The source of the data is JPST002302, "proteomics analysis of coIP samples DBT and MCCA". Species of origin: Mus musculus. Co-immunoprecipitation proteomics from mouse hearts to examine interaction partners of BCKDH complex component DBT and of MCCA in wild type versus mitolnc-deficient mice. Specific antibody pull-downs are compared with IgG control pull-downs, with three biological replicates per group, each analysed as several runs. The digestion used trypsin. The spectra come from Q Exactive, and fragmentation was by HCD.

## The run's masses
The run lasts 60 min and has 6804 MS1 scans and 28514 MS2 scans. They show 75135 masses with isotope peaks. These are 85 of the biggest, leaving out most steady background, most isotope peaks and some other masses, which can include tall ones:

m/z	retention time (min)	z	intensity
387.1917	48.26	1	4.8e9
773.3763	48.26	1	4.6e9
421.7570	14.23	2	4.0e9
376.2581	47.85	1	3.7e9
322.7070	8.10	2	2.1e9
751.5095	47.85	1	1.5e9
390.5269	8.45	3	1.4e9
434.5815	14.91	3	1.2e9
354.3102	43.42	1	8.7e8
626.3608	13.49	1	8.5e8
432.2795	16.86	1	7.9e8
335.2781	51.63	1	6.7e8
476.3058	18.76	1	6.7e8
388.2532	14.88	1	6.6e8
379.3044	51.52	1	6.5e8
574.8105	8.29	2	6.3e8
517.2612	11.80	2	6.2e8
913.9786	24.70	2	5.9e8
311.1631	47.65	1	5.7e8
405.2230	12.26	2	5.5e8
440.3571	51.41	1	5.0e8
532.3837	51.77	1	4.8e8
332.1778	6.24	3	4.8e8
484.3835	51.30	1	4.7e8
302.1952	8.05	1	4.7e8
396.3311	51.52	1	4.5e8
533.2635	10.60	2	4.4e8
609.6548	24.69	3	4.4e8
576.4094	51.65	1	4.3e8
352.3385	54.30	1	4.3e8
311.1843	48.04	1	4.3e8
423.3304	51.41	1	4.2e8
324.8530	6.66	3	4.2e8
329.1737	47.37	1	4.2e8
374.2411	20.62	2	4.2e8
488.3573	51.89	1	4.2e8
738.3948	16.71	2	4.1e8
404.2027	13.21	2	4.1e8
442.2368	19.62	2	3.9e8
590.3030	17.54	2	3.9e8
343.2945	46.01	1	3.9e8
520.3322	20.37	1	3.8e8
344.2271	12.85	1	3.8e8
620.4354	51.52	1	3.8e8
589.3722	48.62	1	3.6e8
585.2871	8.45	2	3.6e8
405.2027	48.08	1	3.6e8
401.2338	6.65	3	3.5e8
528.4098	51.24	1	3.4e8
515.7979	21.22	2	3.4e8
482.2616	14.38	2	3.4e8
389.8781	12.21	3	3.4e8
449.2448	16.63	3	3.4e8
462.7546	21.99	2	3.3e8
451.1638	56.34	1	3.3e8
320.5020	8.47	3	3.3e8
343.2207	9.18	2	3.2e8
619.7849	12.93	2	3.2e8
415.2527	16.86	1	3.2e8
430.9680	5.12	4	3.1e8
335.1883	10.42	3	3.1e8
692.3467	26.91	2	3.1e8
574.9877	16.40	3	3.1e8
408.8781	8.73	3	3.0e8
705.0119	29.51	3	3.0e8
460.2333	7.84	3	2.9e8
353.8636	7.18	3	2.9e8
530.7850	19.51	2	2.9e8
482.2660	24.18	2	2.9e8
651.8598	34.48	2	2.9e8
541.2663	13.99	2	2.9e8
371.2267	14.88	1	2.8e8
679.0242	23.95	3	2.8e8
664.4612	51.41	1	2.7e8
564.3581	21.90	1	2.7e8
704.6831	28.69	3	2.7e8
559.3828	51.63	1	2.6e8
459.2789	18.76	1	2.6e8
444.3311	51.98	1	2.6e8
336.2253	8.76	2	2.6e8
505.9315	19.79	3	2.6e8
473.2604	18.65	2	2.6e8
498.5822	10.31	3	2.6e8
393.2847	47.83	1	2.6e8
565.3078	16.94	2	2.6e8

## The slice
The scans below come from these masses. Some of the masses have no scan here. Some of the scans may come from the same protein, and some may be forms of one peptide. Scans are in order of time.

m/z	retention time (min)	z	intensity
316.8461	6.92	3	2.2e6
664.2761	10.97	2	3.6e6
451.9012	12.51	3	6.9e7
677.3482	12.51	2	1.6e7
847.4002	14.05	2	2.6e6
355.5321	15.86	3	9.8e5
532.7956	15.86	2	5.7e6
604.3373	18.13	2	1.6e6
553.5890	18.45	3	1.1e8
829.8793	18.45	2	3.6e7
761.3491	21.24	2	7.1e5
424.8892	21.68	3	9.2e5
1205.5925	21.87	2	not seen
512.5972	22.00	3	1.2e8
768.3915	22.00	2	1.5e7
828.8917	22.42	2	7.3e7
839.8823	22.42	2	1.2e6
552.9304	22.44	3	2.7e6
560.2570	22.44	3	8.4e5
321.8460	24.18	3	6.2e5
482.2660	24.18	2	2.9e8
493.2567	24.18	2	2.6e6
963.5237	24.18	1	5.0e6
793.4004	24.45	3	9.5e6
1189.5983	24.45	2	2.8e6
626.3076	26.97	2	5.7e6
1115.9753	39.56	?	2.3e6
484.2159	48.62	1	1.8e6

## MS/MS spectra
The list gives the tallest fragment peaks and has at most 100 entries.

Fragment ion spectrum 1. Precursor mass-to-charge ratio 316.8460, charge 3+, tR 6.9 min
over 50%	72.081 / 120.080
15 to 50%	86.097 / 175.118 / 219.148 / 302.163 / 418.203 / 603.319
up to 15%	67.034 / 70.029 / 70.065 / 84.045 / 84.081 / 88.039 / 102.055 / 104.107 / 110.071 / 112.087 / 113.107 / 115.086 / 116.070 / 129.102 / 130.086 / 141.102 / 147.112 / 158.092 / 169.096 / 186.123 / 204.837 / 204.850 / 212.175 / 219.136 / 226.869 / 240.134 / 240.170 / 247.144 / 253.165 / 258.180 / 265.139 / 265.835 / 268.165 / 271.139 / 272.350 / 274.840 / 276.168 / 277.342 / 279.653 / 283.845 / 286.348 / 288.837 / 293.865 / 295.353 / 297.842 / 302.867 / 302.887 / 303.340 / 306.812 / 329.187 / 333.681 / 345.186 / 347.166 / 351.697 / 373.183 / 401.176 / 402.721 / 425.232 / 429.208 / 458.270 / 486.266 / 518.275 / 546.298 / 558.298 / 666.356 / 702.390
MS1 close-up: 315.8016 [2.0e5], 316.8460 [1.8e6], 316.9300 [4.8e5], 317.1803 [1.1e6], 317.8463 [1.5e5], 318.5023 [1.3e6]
First choice: VFVK[Carbamidomethyl]AGDR (prob. 75%)
Annotated peaks:
72.081,imm. V
88.039,imm. D
112.087,imm. R-NH3
120.080,imm. F
158.092,y1-NH3
175.118,y1
219.148,a2
247.144,b2
302.163,y5++
347.166,y3
351.697,y6++
401.176,y4-NH3
418.203,y4
425.232,y7++
429.208,internal K[Carbamidomethyl]AGD
603.319,y5
702.390,y6

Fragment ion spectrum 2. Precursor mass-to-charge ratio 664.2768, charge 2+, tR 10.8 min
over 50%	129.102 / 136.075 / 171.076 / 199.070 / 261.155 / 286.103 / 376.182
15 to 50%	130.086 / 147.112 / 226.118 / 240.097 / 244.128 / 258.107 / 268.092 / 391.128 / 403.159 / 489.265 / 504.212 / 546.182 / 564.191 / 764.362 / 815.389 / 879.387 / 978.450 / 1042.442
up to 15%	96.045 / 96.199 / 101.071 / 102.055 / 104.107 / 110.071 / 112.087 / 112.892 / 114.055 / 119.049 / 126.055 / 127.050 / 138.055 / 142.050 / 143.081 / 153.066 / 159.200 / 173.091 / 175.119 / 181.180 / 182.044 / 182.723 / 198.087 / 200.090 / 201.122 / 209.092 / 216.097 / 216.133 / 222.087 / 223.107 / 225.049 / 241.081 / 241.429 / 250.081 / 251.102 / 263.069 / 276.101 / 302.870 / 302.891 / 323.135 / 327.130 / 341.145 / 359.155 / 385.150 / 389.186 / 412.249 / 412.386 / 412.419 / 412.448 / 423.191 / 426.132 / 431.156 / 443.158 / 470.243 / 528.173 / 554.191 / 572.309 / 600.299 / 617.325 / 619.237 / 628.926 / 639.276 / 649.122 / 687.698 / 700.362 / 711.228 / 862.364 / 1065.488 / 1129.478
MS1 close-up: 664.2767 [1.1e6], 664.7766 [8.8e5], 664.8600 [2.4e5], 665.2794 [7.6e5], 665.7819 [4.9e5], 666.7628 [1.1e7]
First choice: [Delta:H(2)C(2)]-DGSYDM[Oxidation]QIDNK (prob. 90%)
Annotated peaks:
101.071,imm. Q
114.055,a1
129.102,y1-H2O
130.086,y1-NH3
136.075,imm. Y
142.050,b1
147.112,y1
171.076,a2
199.070,b2
223.107,internal SY-CO
244.128,y2-NH3
251.102,internal SY
258.107,a3
261.155,y2
263.069,internal DM[Oxidation]
268.092,b3-H2O
276.101,internal M[Oxidation]Q
286.103,b3
359.155,y3-NH3
376.182,y3
389.186,internal M[Oxidation]QI
391.128,internal DM[Oxidation]Q
426.132,internal YDM[Oxidation]
431.156,b4-H2O
489.265,y4
504.212,internal DM[Oxidation]QI
546.182,b5-H2O
554.191,internal YDM[Oxidation]Q
564.191,b5
600.299,y5-NH3
617.325,y5
700.362,y6-CH4SO
711.228,b6
764.362,y6
815.389,y7-CH4SO
862.364,y7-NH3
879.387,y7
978.450,y8-CH4SO
1042.442,y8
1065.488,y9-CH4SO
1129.478,y9

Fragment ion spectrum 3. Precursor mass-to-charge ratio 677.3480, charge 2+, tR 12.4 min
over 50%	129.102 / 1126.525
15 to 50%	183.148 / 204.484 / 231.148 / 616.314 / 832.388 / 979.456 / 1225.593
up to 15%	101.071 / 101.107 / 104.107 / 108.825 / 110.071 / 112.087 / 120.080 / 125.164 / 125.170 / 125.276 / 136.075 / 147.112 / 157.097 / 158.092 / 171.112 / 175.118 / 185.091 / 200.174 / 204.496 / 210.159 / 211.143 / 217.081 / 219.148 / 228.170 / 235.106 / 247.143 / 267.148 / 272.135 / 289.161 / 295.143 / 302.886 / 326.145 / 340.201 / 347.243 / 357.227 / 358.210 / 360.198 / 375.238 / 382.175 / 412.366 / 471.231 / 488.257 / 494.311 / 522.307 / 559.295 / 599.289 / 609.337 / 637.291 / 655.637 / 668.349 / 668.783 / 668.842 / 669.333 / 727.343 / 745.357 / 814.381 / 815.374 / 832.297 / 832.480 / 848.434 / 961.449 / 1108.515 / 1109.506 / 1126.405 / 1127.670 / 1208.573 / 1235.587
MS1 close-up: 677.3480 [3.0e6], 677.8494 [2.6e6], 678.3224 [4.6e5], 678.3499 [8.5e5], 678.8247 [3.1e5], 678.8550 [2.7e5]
First choice: KVFFSEGAQANR (prob. 99%)
Annotated peaks:
101.071,imm. Q
101.107,a1
112.087,imm. R-NH3
120.080,imm. F
158.092,y1-NH3
175.118,y1
200.174,a2
210.159,b2-H2O
211.143,b2-NH3
217.081,internal SE
219.148,internal VF-CO
228.170,b2
235.106,internal FS
247.143,internal VF
267.148,internal FF-CO
272.135,y2-NH3
289.161,y2
295.143,internal FF
347.243,a3
357.227,b3-H2O
358.210,b3-NH3
360.198,y3
375.238,b3
382.175,internal FFS
471.231,y4-NH3
488.257,y4
494.311,a4
522.307,b4
559.295,y5
599.289,y6-NH3
609.337,b5
616.314,y6
727.343,y7-H2O
745.357,y7
814.381,y8-H2O
832.388,y8
848.434,b8-H2O
961.449,y9-H2O
979.456,y9
1108.515,y10-H2O
1109.506,y10-NH3
1126.525,y10
1208.573,y11-NH3
1225.593,y11

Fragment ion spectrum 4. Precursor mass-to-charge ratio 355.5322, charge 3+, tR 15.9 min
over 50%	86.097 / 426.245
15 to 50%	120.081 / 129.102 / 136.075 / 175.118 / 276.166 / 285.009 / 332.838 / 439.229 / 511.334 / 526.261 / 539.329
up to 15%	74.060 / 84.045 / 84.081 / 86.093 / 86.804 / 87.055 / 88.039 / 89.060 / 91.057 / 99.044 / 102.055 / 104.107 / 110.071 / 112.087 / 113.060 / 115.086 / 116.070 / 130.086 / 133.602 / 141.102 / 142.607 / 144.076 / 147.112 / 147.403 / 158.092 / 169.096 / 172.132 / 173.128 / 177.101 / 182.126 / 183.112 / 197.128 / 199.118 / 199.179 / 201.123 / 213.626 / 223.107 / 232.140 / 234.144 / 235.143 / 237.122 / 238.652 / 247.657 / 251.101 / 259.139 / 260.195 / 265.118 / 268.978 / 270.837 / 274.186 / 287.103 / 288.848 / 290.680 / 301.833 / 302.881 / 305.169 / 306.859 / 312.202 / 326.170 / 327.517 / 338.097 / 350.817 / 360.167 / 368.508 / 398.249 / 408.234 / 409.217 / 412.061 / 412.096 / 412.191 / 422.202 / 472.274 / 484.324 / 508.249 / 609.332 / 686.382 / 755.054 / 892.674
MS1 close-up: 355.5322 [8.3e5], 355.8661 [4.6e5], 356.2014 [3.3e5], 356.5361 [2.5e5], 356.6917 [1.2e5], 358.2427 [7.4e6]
First choice: [Acetyl]-RLNISYTR (prob. 90%)
Annotated peaks:
74.060,imm. T
86.097,imm. L/I
87.055,imm. N
112.087,imm. R-NH3
136.075,imm. Y
158.092,y1-NH3
173.128,internal IS-CO
175.118,y1
183.112,internal IS-H2O
199.118,b1
201.123,internal IS
213.626,b3++
223.107,internal SY-CO
237.122,internal YT-CO
251.101,internal SY
259.139,y2-NH3
265.118,internal YT
276.166,y2
305.169,b5-NH3++
312.202,b2
398.249,a3
408.234,b3-H2O
409.217,b3-NH3
422.202,y3-NH3
426.245,b3
439.229,y3
508.249,y4-H2O
511.334,a4
526.261,y4
539.329,b4
609.332,b5-NH3

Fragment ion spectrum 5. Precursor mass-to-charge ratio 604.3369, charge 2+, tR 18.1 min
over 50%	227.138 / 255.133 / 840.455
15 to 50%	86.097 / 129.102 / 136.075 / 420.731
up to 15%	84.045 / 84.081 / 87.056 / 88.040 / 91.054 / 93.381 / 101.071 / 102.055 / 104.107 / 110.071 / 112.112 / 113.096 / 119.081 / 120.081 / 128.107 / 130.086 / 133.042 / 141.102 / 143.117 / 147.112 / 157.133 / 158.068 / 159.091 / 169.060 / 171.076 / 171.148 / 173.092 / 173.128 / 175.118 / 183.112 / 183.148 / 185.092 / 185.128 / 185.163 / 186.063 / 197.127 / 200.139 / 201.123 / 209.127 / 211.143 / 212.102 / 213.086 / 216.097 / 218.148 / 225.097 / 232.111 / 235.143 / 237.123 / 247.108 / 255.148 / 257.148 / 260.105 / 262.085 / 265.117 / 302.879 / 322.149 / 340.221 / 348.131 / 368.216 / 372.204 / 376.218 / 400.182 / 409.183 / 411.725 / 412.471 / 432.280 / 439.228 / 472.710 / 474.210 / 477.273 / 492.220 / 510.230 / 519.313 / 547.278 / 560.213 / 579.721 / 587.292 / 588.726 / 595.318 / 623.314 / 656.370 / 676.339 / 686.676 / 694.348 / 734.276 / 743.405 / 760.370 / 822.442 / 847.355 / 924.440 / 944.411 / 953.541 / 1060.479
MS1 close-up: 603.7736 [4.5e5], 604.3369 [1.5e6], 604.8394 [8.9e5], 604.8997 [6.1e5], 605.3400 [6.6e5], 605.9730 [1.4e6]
First choice: [Delta:H(2)C(2)]-DLLPSHSTIAK (prob. 75%)
Annotated peaks:
84.081,imm. K-NH3
86.097,imm. L/I
88.040,imm. D
110.071,imm. H
129.102,y1-H2O
130.086,y1-NH3
147.112,y1
157.133,internal IA-CO
183.148,internal LP-CO
185.092,internal PS
185.128,internal IA
200.139,y2-H2O
201.123,y2-NH3
211.143,internal LP
218.148,y2
225.097,internal SH
227.138,a2
237.123,b2-H2O
255.133,b2
322.149,internal PSH
340.221,a3
368.216,b3
372.204,y7++
409.183,internal PSHS
411.725,y8-H2O++
420.731,y8++
432.280,y4
439.228,b8++
477.273,y9++
510.230,internal PSHST
519.313,y5
623.314,internal PSHSTI
656.370,y6
743.405,y7
822.442,y8-H2O
840.455,y8
953.541,y9

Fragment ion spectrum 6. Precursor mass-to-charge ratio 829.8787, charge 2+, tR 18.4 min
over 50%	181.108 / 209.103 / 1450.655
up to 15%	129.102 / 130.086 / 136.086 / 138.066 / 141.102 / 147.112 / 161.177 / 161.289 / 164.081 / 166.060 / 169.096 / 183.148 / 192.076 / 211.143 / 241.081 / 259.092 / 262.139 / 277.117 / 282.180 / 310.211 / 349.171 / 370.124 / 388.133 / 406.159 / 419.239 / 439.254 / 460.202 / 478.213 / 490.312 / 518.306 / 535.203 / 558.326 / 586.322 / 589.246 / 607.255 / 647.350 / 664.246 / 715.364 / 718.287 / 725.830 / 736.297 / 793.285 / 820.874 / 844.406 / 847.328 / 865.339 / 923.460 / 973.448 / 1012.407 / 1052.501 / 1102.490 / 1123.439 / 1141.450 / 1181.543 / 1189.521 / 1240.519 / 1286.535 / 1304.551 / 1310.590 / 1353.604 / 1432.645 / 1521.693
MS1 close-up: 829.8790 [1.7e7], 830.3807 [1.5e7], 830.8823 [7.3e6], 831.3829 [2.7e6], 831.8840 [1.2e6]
First choice: HAPLVEFEEEESDK (prob. 99%)
Annotated peaks:
129.102,y1-H2O
130.086,y1-NH3
141.102,internal AP-CO
147.112,y1
169.096,internal AP
181.108,a2
183.148,internal PL-CO
209.103,b2
211.143,internal PL
241.081,internal EE-H2O
259.092,internal EE
262.139,y2
277.117,internal EF
282.180,internal APL
310.211,internal PLV
349.171,y3
370.124,internal EEE-H2O
388.133,internal EEE
406.159,internal EFE
419.239,b4
439.254,internal PLVE
460.202,y4-H2O
478.213,y4
490.312,a5
518.306,b5
535.203,internal EFEE
586.322,internal PLVEF
589.246,y5-H2O
607.255,y5
647.350,b6
715.364,internal PLVEFE
718.287,y6-H2O
725.830,y12++
736.297,y6
820.874,precursor-H2O++
847.328,y7-H2O
865.339,y7
923.460,b8
1012.407,y8
1052.501,b9
1123.439,y9-H2O
1141.450,y9
1181.543,b10
1240.519,y10
1310.590,b11
1353.604,y11
1432.645,y12-H2O
1450.655,y12
1521.693,y13

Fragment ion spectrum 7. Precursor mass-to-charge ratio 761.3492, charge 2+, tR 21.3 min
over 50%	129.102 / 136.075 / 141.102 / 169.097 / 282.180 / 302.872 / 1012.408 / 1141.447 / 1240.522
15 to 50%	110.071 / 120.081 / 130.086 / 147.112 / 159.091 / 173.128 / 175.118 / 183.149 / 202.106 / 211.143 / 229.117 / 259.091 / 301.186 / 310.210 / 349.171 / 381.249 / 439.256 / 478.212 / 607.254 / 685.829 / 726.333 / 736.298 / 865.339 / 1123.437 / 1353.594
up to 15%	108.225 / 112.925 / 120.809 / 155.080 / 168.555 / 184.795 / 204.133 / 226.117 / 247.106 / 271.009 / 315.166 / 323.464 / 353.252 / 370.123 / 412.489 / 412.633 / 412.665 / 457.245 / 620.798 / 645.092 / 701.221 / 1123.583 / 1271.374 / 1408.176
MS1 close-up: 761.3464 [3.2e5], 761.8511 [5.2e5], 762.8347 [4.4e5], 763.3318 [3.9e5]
Against scan 6, the neutral mass is about 137.06 Da lighter. Shared peaks include that scan's y4, y5, y6, y7, y8, y9, y10 and y11. Shifted by that mass: scan 6's b4 to 282.180 (b3 here), b5 to 381.249 (b4 here).
First choice: APLVEFEEEESDK (prob. 99%)
Annotated peaks:
120.081,imm. F
129.102,y1-H2O
130.086,y1-NH3
141.102,a2
147.112,y1
169.097,b2
183.149,internal PL-CO
211.143,internal PL
229.117,internal VE
259.091,internal EE
282.180,b3
310.210,internal PLV
349.171,y3
353.252,a4
381.249,b4
439.256,internal PLVE
478.212,y4
607.254,y5
736.298,y6
865.339,y7
1012.408,y8
1123.437,y9-H2O
1141.447,y9
1240.522,y10
1353.594,y11

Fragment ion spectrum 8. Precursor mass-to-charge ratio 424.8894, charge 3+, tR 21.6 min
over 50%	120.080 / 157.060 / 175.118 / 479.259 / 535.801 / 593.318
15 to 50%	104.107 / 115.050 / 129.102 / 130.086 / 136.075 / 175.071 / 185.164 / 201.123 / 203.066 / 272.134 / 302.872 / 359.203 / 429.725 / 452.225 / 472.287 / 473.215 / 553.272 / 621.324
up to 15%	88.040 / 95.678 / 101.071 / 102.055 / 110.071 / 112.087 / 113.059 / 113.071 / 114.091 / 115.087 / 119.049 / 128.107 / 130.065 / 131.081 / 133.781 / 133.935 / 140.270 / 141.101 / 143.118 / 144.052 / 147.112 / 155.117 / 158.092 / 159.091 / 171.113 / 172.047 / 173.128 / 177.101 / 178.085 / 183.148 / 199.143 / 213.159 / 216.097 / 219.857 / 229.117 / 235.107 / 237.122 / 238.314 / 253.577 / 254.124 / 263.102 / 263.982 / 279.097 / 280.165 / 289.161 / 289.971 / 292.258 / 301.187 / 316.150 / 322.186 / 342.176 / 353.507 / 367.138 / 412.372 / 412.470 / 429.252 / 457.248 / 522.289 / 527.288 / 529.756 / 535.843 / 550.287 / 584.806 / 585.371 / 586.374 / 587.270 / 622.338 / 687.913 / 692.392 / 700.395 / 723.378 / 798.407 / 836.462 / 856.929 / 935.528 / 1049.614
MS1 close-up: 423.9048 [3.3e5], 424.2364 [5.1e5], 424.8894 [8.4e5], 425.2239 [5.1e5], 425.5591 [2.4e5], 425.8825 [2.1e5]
First choice: no reliable match

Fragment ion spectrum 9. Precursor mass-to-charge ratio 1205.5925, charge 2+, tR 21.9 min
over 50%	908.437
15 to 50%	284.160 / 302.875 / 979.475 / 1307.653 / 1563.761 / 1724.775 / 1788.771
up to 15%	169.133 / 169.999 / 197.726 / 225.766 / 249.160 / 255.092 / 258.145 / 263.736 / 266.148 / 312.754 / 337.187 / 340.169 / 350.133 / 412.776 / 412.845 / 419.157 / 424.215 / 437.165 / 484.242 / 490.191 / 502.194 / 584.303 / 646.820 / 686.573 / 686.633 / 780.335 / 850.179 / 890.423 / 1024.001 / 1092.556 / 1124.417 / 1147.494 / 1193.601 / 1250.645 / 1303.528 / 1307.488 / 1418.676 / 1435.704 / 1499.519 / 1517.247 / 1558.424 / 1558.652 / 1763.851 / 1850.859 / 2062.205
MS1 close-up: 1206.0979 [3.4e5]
First choice: YLSPVSAEGAQGGTIAPM[Dioxidation]TGTIEK (prob. 35%)
Annotated peaks:
249.160,a2
258.145,y2-H2O
266.148,internal SPV-H2O
284.160,internal SPV
419.157,internal PM[Dioxidation]TG
484.242,internal PVSAE
890.423,y8-H2O
908.437,y8
979.475,y9
1024.001,y21++
1092.556,y10
1193.601,y11
1307.653,y13
1418.676,y14-NH3
1435.704,y14
1563.761,y16
1763.851,y18
1850.859,y19

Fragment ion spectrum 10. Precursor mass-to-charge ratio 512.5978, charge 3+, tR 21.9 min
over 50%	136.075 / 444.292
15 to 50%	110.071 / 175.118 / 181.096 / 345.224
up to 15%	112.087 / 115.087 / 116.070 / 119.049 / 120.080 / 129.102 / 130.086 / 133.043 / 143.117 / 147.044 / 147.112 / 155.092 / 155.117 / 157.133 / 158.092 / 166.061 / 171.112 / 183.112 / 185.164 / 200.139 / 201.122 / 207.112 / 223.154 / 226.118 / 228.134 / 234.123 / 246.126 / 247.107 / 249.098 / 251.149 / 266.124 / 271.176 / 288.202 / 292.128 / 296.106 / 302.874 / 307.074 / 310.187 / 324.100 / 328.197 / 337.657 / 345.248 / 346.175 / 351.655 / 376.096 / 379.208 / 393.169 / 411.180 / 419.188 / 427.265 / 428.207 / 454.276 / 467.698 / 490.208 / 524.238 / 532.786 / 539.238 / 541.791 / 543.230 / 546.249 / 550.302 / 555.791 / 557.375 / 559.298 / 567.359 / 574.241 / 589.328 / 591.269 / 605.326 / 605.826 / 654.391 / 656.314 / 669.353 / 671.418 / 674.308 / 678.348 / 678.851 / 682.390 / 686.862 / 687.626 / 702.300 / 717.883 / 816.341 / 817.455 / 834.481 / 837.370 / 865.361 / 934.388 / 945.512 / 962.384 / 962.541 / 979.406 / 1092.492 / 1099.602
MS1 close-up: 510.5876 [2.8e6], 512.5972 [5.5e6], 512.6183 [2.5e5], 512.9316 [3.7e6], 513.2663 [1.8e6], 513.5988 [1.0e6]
First choice: YC[Carbamidomethyl]LHQYNIVGLR (prob. 99%)
Annotated peaks:
110.071,imm. H
112.087,imm. R-NH3
133.043,imm. C(cam)
136.075,imm. Y
143.117,internal GL-CO
158.092,y1-NH3
171.112,internal GL
175.118,y1
200.139,internal NI-CO
223.154,internal LH-CO
228.134,internal NI
251.149,internal LH
266.124,internal HQ
271.176,y2-NH3
288.202,y2
292.128,internal QY
296.106,a2
324.100,b2
328.197,y3-NH3
345.224,y3
351.655,b5++
379.208,internal LHQ
411.180,internal C[Carbamidomethyl]LH
427.265,y4-NH3
444.292,y4
490.208,b7++
539.238,internal C[Carbamidomethyl]LHQ
541.791,y9-NH3++
543.230,internal HQYN
546.249,a4
550.302,y9++
557.375,y5
574.241,b4
654.391,y6-NH3
671.418,y6
674.308,a5
678.348,y11-NH3++
678.851,y11-NH3++ iso1
686.862,y11++
702.300,b5
817.455,y7-NH3
834.481,y7
837.370,a6
865.361,b6
945.512,y8-NH3
962.384,b7-NH3
962.541,y8
979.406,b7
1092.492,b8
1099.602,y9

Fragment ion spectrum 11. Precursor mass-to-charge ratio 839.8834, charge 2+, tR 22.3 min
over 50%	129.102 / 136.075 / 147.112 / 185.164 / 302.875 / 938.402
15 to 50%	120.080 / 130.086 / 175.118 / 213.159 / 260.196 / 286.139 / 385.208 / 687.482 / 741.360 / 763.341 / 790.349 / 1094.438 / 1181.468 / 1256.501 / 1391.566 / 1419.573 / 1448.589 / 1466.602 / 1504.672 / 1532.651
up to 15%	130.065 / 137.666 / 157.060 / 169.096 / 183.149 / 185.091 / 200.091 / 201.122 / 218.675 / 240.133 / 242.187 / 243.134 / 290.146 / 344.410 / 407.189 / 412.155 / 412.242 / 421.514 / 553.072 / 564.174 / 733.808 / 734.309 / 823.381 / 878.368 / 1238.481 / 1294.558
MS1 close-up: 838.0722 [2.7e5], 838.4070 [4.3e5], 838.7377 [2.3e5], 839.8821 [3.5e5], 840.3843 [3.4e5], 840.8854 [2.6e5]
First choice: VLGDLSSEDGC[Carbamidomethyl]TYLK with a sodium ion in place of a proton (+21.982 Da); the site is not settled (prob. 90%)
Annotated peaks:
129.102,y1-H2O
130.086,y1-NH3
136.075,imm. Y
147.112,y1
185.164,a2
201.122,internal LS
213.159,b2
242.187,a3
260.196,y2
286.139,internal LGD
385.208,b4
733.808,y13++
734.309,y13++ iso1
741.360,y6
790.349,y14++
878.368,y7
938.402,b9
1094.438,y9
1181.468,y10
1238.481,b12-H2O
1256.501,b12
1294.558,y11
1391.566,y12-H2O
1419.573,b13
1448.589,y13-H2O
1466.602,y13
1532.651,b14

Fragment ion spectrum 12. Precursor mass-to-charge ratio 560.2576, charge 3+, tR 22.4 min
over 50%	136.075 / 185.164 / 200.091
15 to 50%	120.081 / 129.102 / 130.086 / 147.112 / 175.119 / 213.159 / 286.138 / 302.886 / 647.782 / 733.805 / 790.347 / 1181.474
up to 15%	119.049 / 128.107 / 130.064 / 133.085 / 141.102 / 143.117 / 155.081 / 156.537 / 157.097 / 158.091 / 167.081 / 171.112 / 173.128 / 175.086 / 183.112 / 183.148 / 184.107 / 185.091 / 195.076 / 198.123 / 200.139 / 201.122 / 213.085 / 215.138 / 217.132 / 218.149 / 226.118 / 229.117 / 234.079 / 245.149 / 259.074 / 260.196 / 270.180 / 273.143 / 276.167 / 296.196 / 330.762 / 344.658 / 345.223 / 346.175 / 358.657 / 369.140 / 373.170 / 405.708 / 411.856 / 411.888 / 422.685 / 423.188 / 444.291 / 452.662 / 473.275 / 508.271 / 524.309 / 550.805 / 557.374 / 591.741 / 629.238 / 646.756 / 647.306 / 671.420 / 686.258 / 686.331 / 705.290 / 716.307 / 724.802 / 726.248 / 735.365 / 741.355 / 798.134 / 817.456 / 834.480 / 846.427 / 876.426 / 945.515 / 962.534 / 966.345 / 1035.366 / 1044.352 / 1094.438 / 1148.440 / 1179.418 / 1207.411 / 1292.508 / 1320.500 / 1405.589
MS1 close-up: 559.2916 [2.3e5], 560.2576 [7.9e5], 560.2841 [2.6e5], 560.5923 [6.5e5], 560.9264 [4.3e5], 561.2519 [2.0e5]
Same neutral mass as scan 11, at another charge and at about the same time. A modification may sit on another residue here, which would move the fragments between the two sites. Shared peaks include scan 11's b2, y1, y2, y6, y9, y10, y13++ and y14++.
First choice: VLGDLSSEDGC[Carbamidomethyl]TYLK with a sodium ion in place of a proton (+21.982 Da); the site is not settled (prob. 90%)
Annotated peaks:
129.102,y1-H2O
130.086,y1-NH3
136.075,imm. Y
147.112,y1
185.164,a2
213.159,b2
260.196,y2
270.180,b3
286.138,internal LGD
373.170,internal GDLS
524.309,y4
647.782,y11++
705.290,y12++
724.802,y13-H2O++
733.805,y13++
741.355,y6
790.347,y14++
1094.438,y9
1181.474,y10

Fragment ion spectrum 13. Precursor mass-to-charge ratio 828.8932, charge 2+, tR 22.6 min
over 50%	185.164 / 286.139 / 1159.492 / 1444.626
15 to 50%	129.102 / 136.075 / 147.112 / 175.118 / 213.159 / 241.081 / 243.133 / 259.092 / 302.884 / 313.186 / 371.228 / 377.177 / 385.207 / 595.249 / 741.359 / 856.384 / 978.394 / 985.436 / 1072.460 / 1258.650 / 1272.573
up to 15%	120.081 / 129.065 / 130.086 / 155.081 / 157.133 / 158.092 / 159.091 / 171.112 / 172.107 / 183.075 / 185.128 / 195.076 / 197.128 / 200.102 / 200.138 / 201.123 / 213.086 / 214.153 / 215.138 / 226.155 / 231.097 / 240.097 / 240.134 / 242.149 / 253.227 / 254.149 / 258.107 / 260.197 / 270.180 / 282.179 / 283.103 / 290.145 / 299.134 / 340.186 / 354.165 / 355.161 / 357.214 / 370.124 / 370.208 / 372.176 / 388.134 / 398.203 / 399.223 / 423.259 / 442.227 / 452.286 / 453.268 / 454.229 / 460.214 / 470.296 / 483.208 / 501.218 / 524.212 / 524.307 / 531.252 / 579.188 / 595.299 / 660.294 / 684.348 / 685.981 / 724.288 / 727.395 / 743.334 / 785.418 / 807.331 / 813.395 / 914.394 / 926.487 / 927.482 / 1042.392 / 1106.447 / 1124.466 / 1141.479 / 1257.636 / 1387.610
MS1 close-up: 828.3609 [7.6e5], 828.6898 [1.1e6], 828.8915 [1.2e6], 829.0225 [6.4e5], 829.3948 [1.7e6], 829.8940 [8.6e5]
Relative to scan 12, the neutral mass is about 21.98 Da lighter. The peaks in common include scan 12's b2, b3, y1, y2, y4 and y6. Shifted by that mass: scan 12's y9 to 1072.460, y10 to 1159.492.
First choice: VLGDLSSEDGC[Carbamidomethyl]TYLK (prob. 99%)
Annotated peaks:
129.102,y1-H2O
130.086,y1-NH3
136.075,imm. Y
147.112,y1
171.112,internal LG
185.164,a2
201.123,internal LS
213.159,b2
260.197,y2
270.180,b3
286.139,internal LGD
357.214,a4
385.207,b4
399.223,internal LGDL
423.259,y3
524.307,y4
741.359,y6
856.384,y7
985.436,y8
1072.460,y9
1141.479,y10-H2O
1159.492,y10
1272.573,y11
1387.610,y12
1444.626,y13
Probably mixed in: IAQLEEELEEEQGNM[Oxidation]EAM[Oxidation]SDR (3+), giving y1 175.118, b2 185.128, y2 290.145, b3 313.186, y3 377.177, y4 524.212, y5 595.249, y6 724.288, b7 813.395, b8 926.487, y9 1042.392

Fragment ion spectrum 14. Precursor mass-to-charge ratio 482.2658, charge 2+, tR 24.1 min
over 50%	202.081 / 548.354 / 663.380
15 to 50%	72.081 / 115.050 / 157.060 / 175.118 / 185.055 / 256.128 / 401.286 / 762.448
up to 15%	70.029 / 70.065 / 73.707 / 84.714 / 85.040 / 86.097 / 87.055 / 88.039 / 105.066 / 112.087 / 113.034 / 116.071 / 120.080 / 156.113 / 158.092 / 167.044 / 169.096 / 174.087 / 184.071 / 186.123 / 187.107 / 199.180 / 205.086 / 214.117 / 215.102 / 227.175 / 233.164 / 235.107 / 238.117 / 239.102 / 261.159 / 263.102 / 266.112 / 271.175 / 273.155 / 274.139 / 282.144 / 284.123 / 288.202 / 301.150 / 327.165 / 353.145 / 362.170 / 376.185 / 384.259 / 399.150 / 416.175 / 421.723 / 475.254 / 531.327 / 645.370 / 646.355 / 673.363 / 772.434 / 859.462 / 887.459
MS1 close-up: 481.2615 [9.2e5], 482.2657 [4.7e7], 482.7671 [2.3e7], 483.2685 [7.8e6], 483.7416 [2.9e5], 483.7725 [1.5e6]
First choice: SNVDFLLR (prob. 99%)
Annotated peaks:
72.081,imm. V
86.097,imm. L/I
87.055,imm. N
88.039,imm. D
112.087,imm. R-NH3
120.080,imm. F
158.092,y1-NH3
174.087,a2
175.118,y1
184.071,b2-H2O
185.055,b2-NH3
186.123,internal NV-CO
187.107,internal VD-CO
199.180,internal LL-CO
202.081,b2
214.117,internal NV
215.102,internal VD
227.175,internal LL
233.164,internal FL-CO
235.107,internal DF-CO
261.159,internal FL
263.102,internal DF
271.175,y2-NH3
273.155,a3
284.123,b3-NH3
288.202,y2
301.150,b3
362.170,internal VDF
376.185,internal DFL
384.259,y3-NH3
399.150,b4-NH3
401.286,y3
416.175,b4
475.254,internal VDFL
531.327,y4-NH3
548.354,y4
645.370,y5-H2O
646.355,y5-NH3
663.380,y5
762.448,y6
859.462,y7-NH3

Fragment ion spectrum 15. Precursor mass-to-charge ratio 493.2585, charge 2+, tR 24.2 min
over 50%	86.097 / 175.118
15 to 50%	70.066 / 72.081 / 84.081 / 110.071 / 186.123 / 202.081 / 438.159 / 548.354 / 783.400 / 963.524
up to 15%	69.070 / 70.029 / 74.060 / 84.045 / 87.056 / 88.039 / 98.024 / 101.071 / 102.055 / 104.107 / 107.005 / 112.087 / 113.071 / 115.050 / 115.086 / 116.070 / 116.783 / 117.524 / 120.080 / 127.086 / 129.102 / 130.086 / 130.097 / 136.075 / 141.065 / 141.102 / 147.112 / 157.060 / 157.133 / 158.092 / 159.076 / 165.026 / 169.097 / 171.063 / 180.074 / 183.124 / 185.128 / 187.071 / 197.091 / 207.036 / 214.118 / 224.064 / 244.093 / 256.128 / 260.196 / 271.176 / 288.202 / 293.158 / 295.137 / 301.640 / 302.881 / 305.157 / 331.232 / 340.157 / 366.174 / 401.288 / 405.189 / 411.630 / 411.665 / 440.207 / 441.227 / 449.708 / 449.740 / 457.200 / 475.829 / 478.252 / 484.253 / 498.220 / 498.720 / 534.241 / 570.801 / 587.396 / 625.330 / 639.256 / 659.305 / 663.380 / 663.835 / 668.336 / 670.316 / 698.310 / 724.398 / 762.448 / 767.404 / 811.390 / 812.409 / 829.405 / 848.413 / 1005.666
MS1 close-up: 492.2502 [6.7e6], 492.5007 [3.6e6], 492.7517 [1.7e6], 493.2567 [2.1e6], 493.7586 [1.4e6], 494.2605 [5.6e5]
First choice: no confident match

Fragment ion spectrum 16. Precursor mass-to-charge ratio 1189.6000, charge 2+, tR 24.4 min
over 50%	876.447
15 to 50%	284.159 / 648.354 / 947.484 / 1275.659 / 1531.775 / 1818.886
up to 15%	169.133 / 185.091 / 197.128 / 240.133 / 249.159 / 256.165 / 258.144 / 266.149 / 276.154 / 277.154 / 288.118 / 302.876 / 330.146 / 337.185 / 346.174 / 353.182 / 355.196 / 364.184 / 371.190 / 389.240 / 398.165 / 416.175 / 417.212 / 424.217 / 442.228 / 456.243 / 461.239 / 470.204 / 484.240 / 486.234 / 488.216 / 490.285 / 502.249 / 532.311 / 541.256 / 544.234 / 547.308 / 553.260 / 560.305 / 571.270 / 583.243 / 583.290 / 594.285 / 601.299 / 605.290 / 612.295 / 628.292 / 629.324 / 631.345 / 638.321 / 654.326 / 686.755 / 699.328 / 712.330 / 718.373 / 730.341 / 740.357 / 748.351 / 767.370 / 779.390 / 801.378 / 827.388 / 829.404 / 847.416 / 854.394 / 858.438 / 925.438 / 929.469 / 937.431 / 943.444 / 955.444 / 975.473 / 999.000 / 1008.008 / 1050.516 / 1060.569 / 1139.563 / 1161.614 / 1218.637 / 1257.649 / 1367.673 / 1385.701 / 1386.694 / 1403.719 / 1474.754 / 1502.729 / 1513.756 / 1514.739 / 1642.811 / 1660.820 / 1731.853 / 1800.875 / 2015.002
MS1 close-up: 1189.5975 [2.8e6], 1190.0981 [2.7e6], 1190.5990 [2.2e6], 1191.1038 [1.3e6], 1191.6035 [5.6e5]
First choice: YLSPVSAEGAQGGTIAPMTGTIEK (prob. 99%)
Annotated peaks:
169.133,internal PV-CO
185.091,internal SP
197.128,internal PV
249.159,a2
258.144,y2-H2O
266.149,internal SPV-H2O
276.154,y2
277.154,b2
284.159,internal SPV
288.118,internal SAE
330.146,internal PMT
346.174,b3-H2O
355.196,internal PVSA
364.184,b3
371.190,internal SPVS
389.240,y3
461.239,b4
484.240,internal PVSAE
488.216,internal PMTGT
490.285,y4
532.311,a5
547.308,y5
560.305,b5
601.299,internal PMTGTI
629.324,b6-H2O
648.354,y6
718.373,b7
779.390,y7
829.404,b8-H2O
847.416,b8
858.438,y8-H2O
876.447,y8
929.469,y9-H2O
947.484,y9
975.473,b10
999.000,y21-H2O++
1008.008,y21++
1060.569,y10
1161.614,y11
1218.637,y12
1257.649,y13-H2O
1275.659,y13
1385.701,y14-H2O
1386.694,y14-NH3
1403.719,y14
1474.754,y15
1513.756,y16-H2O
1514.739,y16-NH3
1531.775,y16
1642.811,y17-H2O
1660.820,y17
1731.853,y18
1800.875,y19-H2O
1818.886,y19
2015.002,y21

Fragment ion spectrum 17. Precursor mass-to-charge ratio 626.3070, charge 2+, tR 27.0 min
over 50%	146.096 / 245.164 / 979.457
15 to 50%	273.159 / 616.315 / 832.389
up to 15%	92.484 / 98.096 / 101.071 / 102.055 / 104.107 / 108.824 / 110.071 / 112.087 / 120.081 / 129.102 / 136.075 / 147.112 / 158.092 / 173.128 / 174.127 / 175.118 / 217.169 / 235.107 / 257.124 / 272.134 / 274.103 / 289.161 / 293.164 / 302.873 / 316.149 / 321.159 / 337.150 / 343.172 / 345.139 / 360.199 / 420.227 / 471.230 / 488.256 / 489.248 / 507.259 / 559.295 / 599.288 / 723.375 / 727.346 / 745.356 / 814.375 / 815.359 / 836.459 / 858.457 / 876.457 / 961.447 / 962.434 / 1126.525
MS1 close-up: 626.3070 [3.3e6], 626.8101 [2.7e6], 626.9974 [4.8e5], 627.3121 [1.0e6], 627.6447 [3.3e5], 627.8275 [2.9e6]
Relative to scan 3, the neutral mass is about 102.08 Da lighter. Recurring here: scan 3's y3, y4, y5, y6, y7, y8, y9 and y10. Shifted by that mass: scan 3's b3 to 273.159 (b2 here), b4 to 420.227 (b3 here), b5 to 507.259 (b4 here).
First choice: [Delta:H(2)C(2)]-VFFSEGAQANR (prob. 85%)
Annotated peaks:
98.096,a1
101.071,imm. Q
102.055,imm. E
112.087,imm. R-NH3
120.081,imm. F
158.092,y1-NH3
175.118,y1
235.107,internal FS
245.164,a2
257.124,internal GAQ
272.134,y2-NH3
273.159,b2
274.103,internal SEG
289.161,y2
343.172,y3-NH3
345.139,internal SEGA
360.199,y3
420.227,b3
471.230,y4-NH3
488.256,y4
489.248,b4-H2O
507.259,b4
559.295,y5
599.288,y6-NH3
616.315,y6
727.346,y7-H2O
745.356,y7
814.375,y8-H2O
815.359,y8-NH3
832.389,y8
961.447,y9-H2O
962.434,y9-NH3
979.457,y9
1126.525,y10

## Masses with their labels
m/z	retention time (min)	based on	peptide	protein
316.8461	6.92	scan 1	VFVK[Carbamidomethyl]AGDR (uncertain)	Mccc1, if the peptide is right
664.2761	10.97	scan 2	[Delta:H(2)C(2)]-DGSYDM[Oxidation]QIDNK	Mccc1
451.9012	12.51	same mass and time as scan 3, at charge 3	KVFFSEGAQANR	Mccc1
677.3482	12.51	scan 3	KVFFSEGAQANR	Mccc1
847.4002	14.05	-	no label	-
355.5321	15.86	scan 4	[Acetyl]-RLNISYTR	Mccc1
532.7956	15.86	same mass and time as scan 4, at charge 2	[Acetyl]-RLNISYTR	Mccc1
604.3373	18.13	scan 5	[Delta:H(2)C(2)]-DLLPSHSTIAK (uncertain)	Mccc1, if the peptide is right
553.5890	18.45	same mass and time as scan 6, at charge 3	HAPLVEFEEEESDK	Mccc1
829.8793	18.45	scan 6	HAPLVEFEEEESDK	Mccc1
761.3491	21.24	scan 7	APLVEFEEEESDK	Mccc1
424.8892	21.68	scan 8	no label	-
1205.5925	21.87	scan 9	YLSPVSAEGAQGGTIAPM[Dioxidation]TGTIEK (only a guess)	Mccc1, if the peptide is right
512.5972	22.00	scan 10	YC[Carbamidomethyl]LHQYNIVGLR	Mccc1
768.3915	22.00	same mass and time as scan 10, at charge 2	YC[Carbamidomethyl]LHQYNIVGLR	Mccc1
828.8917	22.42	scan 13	VLGDLSSEDGC[Carbamidomethyl]TYLK	Mccc1
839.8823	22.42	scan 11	VLGDLSSEDGC[Carbamidomethyl]TYLK + a sodium ion in place of a proton (+21.982 Da) (site open)	Mccc1
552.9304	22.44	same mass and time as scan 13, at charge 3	VLGDLSSEDGC[Carbamidomethyl]TYLK	Mccc1
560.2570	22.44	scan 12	VLGDLSSEDGC[Carbamidomethyl]TYLK with a sodium ion in place of a proton (+21.982 Da) (unlocalised)	Mccc1
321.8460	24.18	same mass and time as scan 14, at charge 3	SNVDFLLR	Mccc1
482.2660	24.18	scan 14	SNVDFLLR	Mccc1
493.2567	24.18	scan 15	no label	-
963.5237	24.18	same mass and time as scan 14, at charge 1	SNVDFLLR	Mccc1
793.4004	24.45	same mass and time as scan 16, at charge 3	YLSPVSAEGAQGGTIAPMTGTIEK	Mccc1
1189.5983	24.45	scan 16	YLSPVSAEGAQGGTIAPMTGTIEK	Mccc1
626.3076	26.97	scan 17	[Delta:H(2)C(2)]-VFFSEGAQANR	Mccc1
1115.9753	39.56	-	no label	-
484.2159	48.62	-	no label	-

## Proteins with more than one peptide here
- Scans 2, 3, 4, 6, 7, 10, 11, 12, 13, 14, 16 and 17: 10 peptides of Methylcrotonoyl-CoA carboxylase subunit alpha, mitochondrial (Mccc1, Q99MR8). These scans cover residues 449-468, 540-547, 567-577, 581-595, 632-655 and 692-717 of its 717 residues. Scans 1, 5 and 9 may belong here too.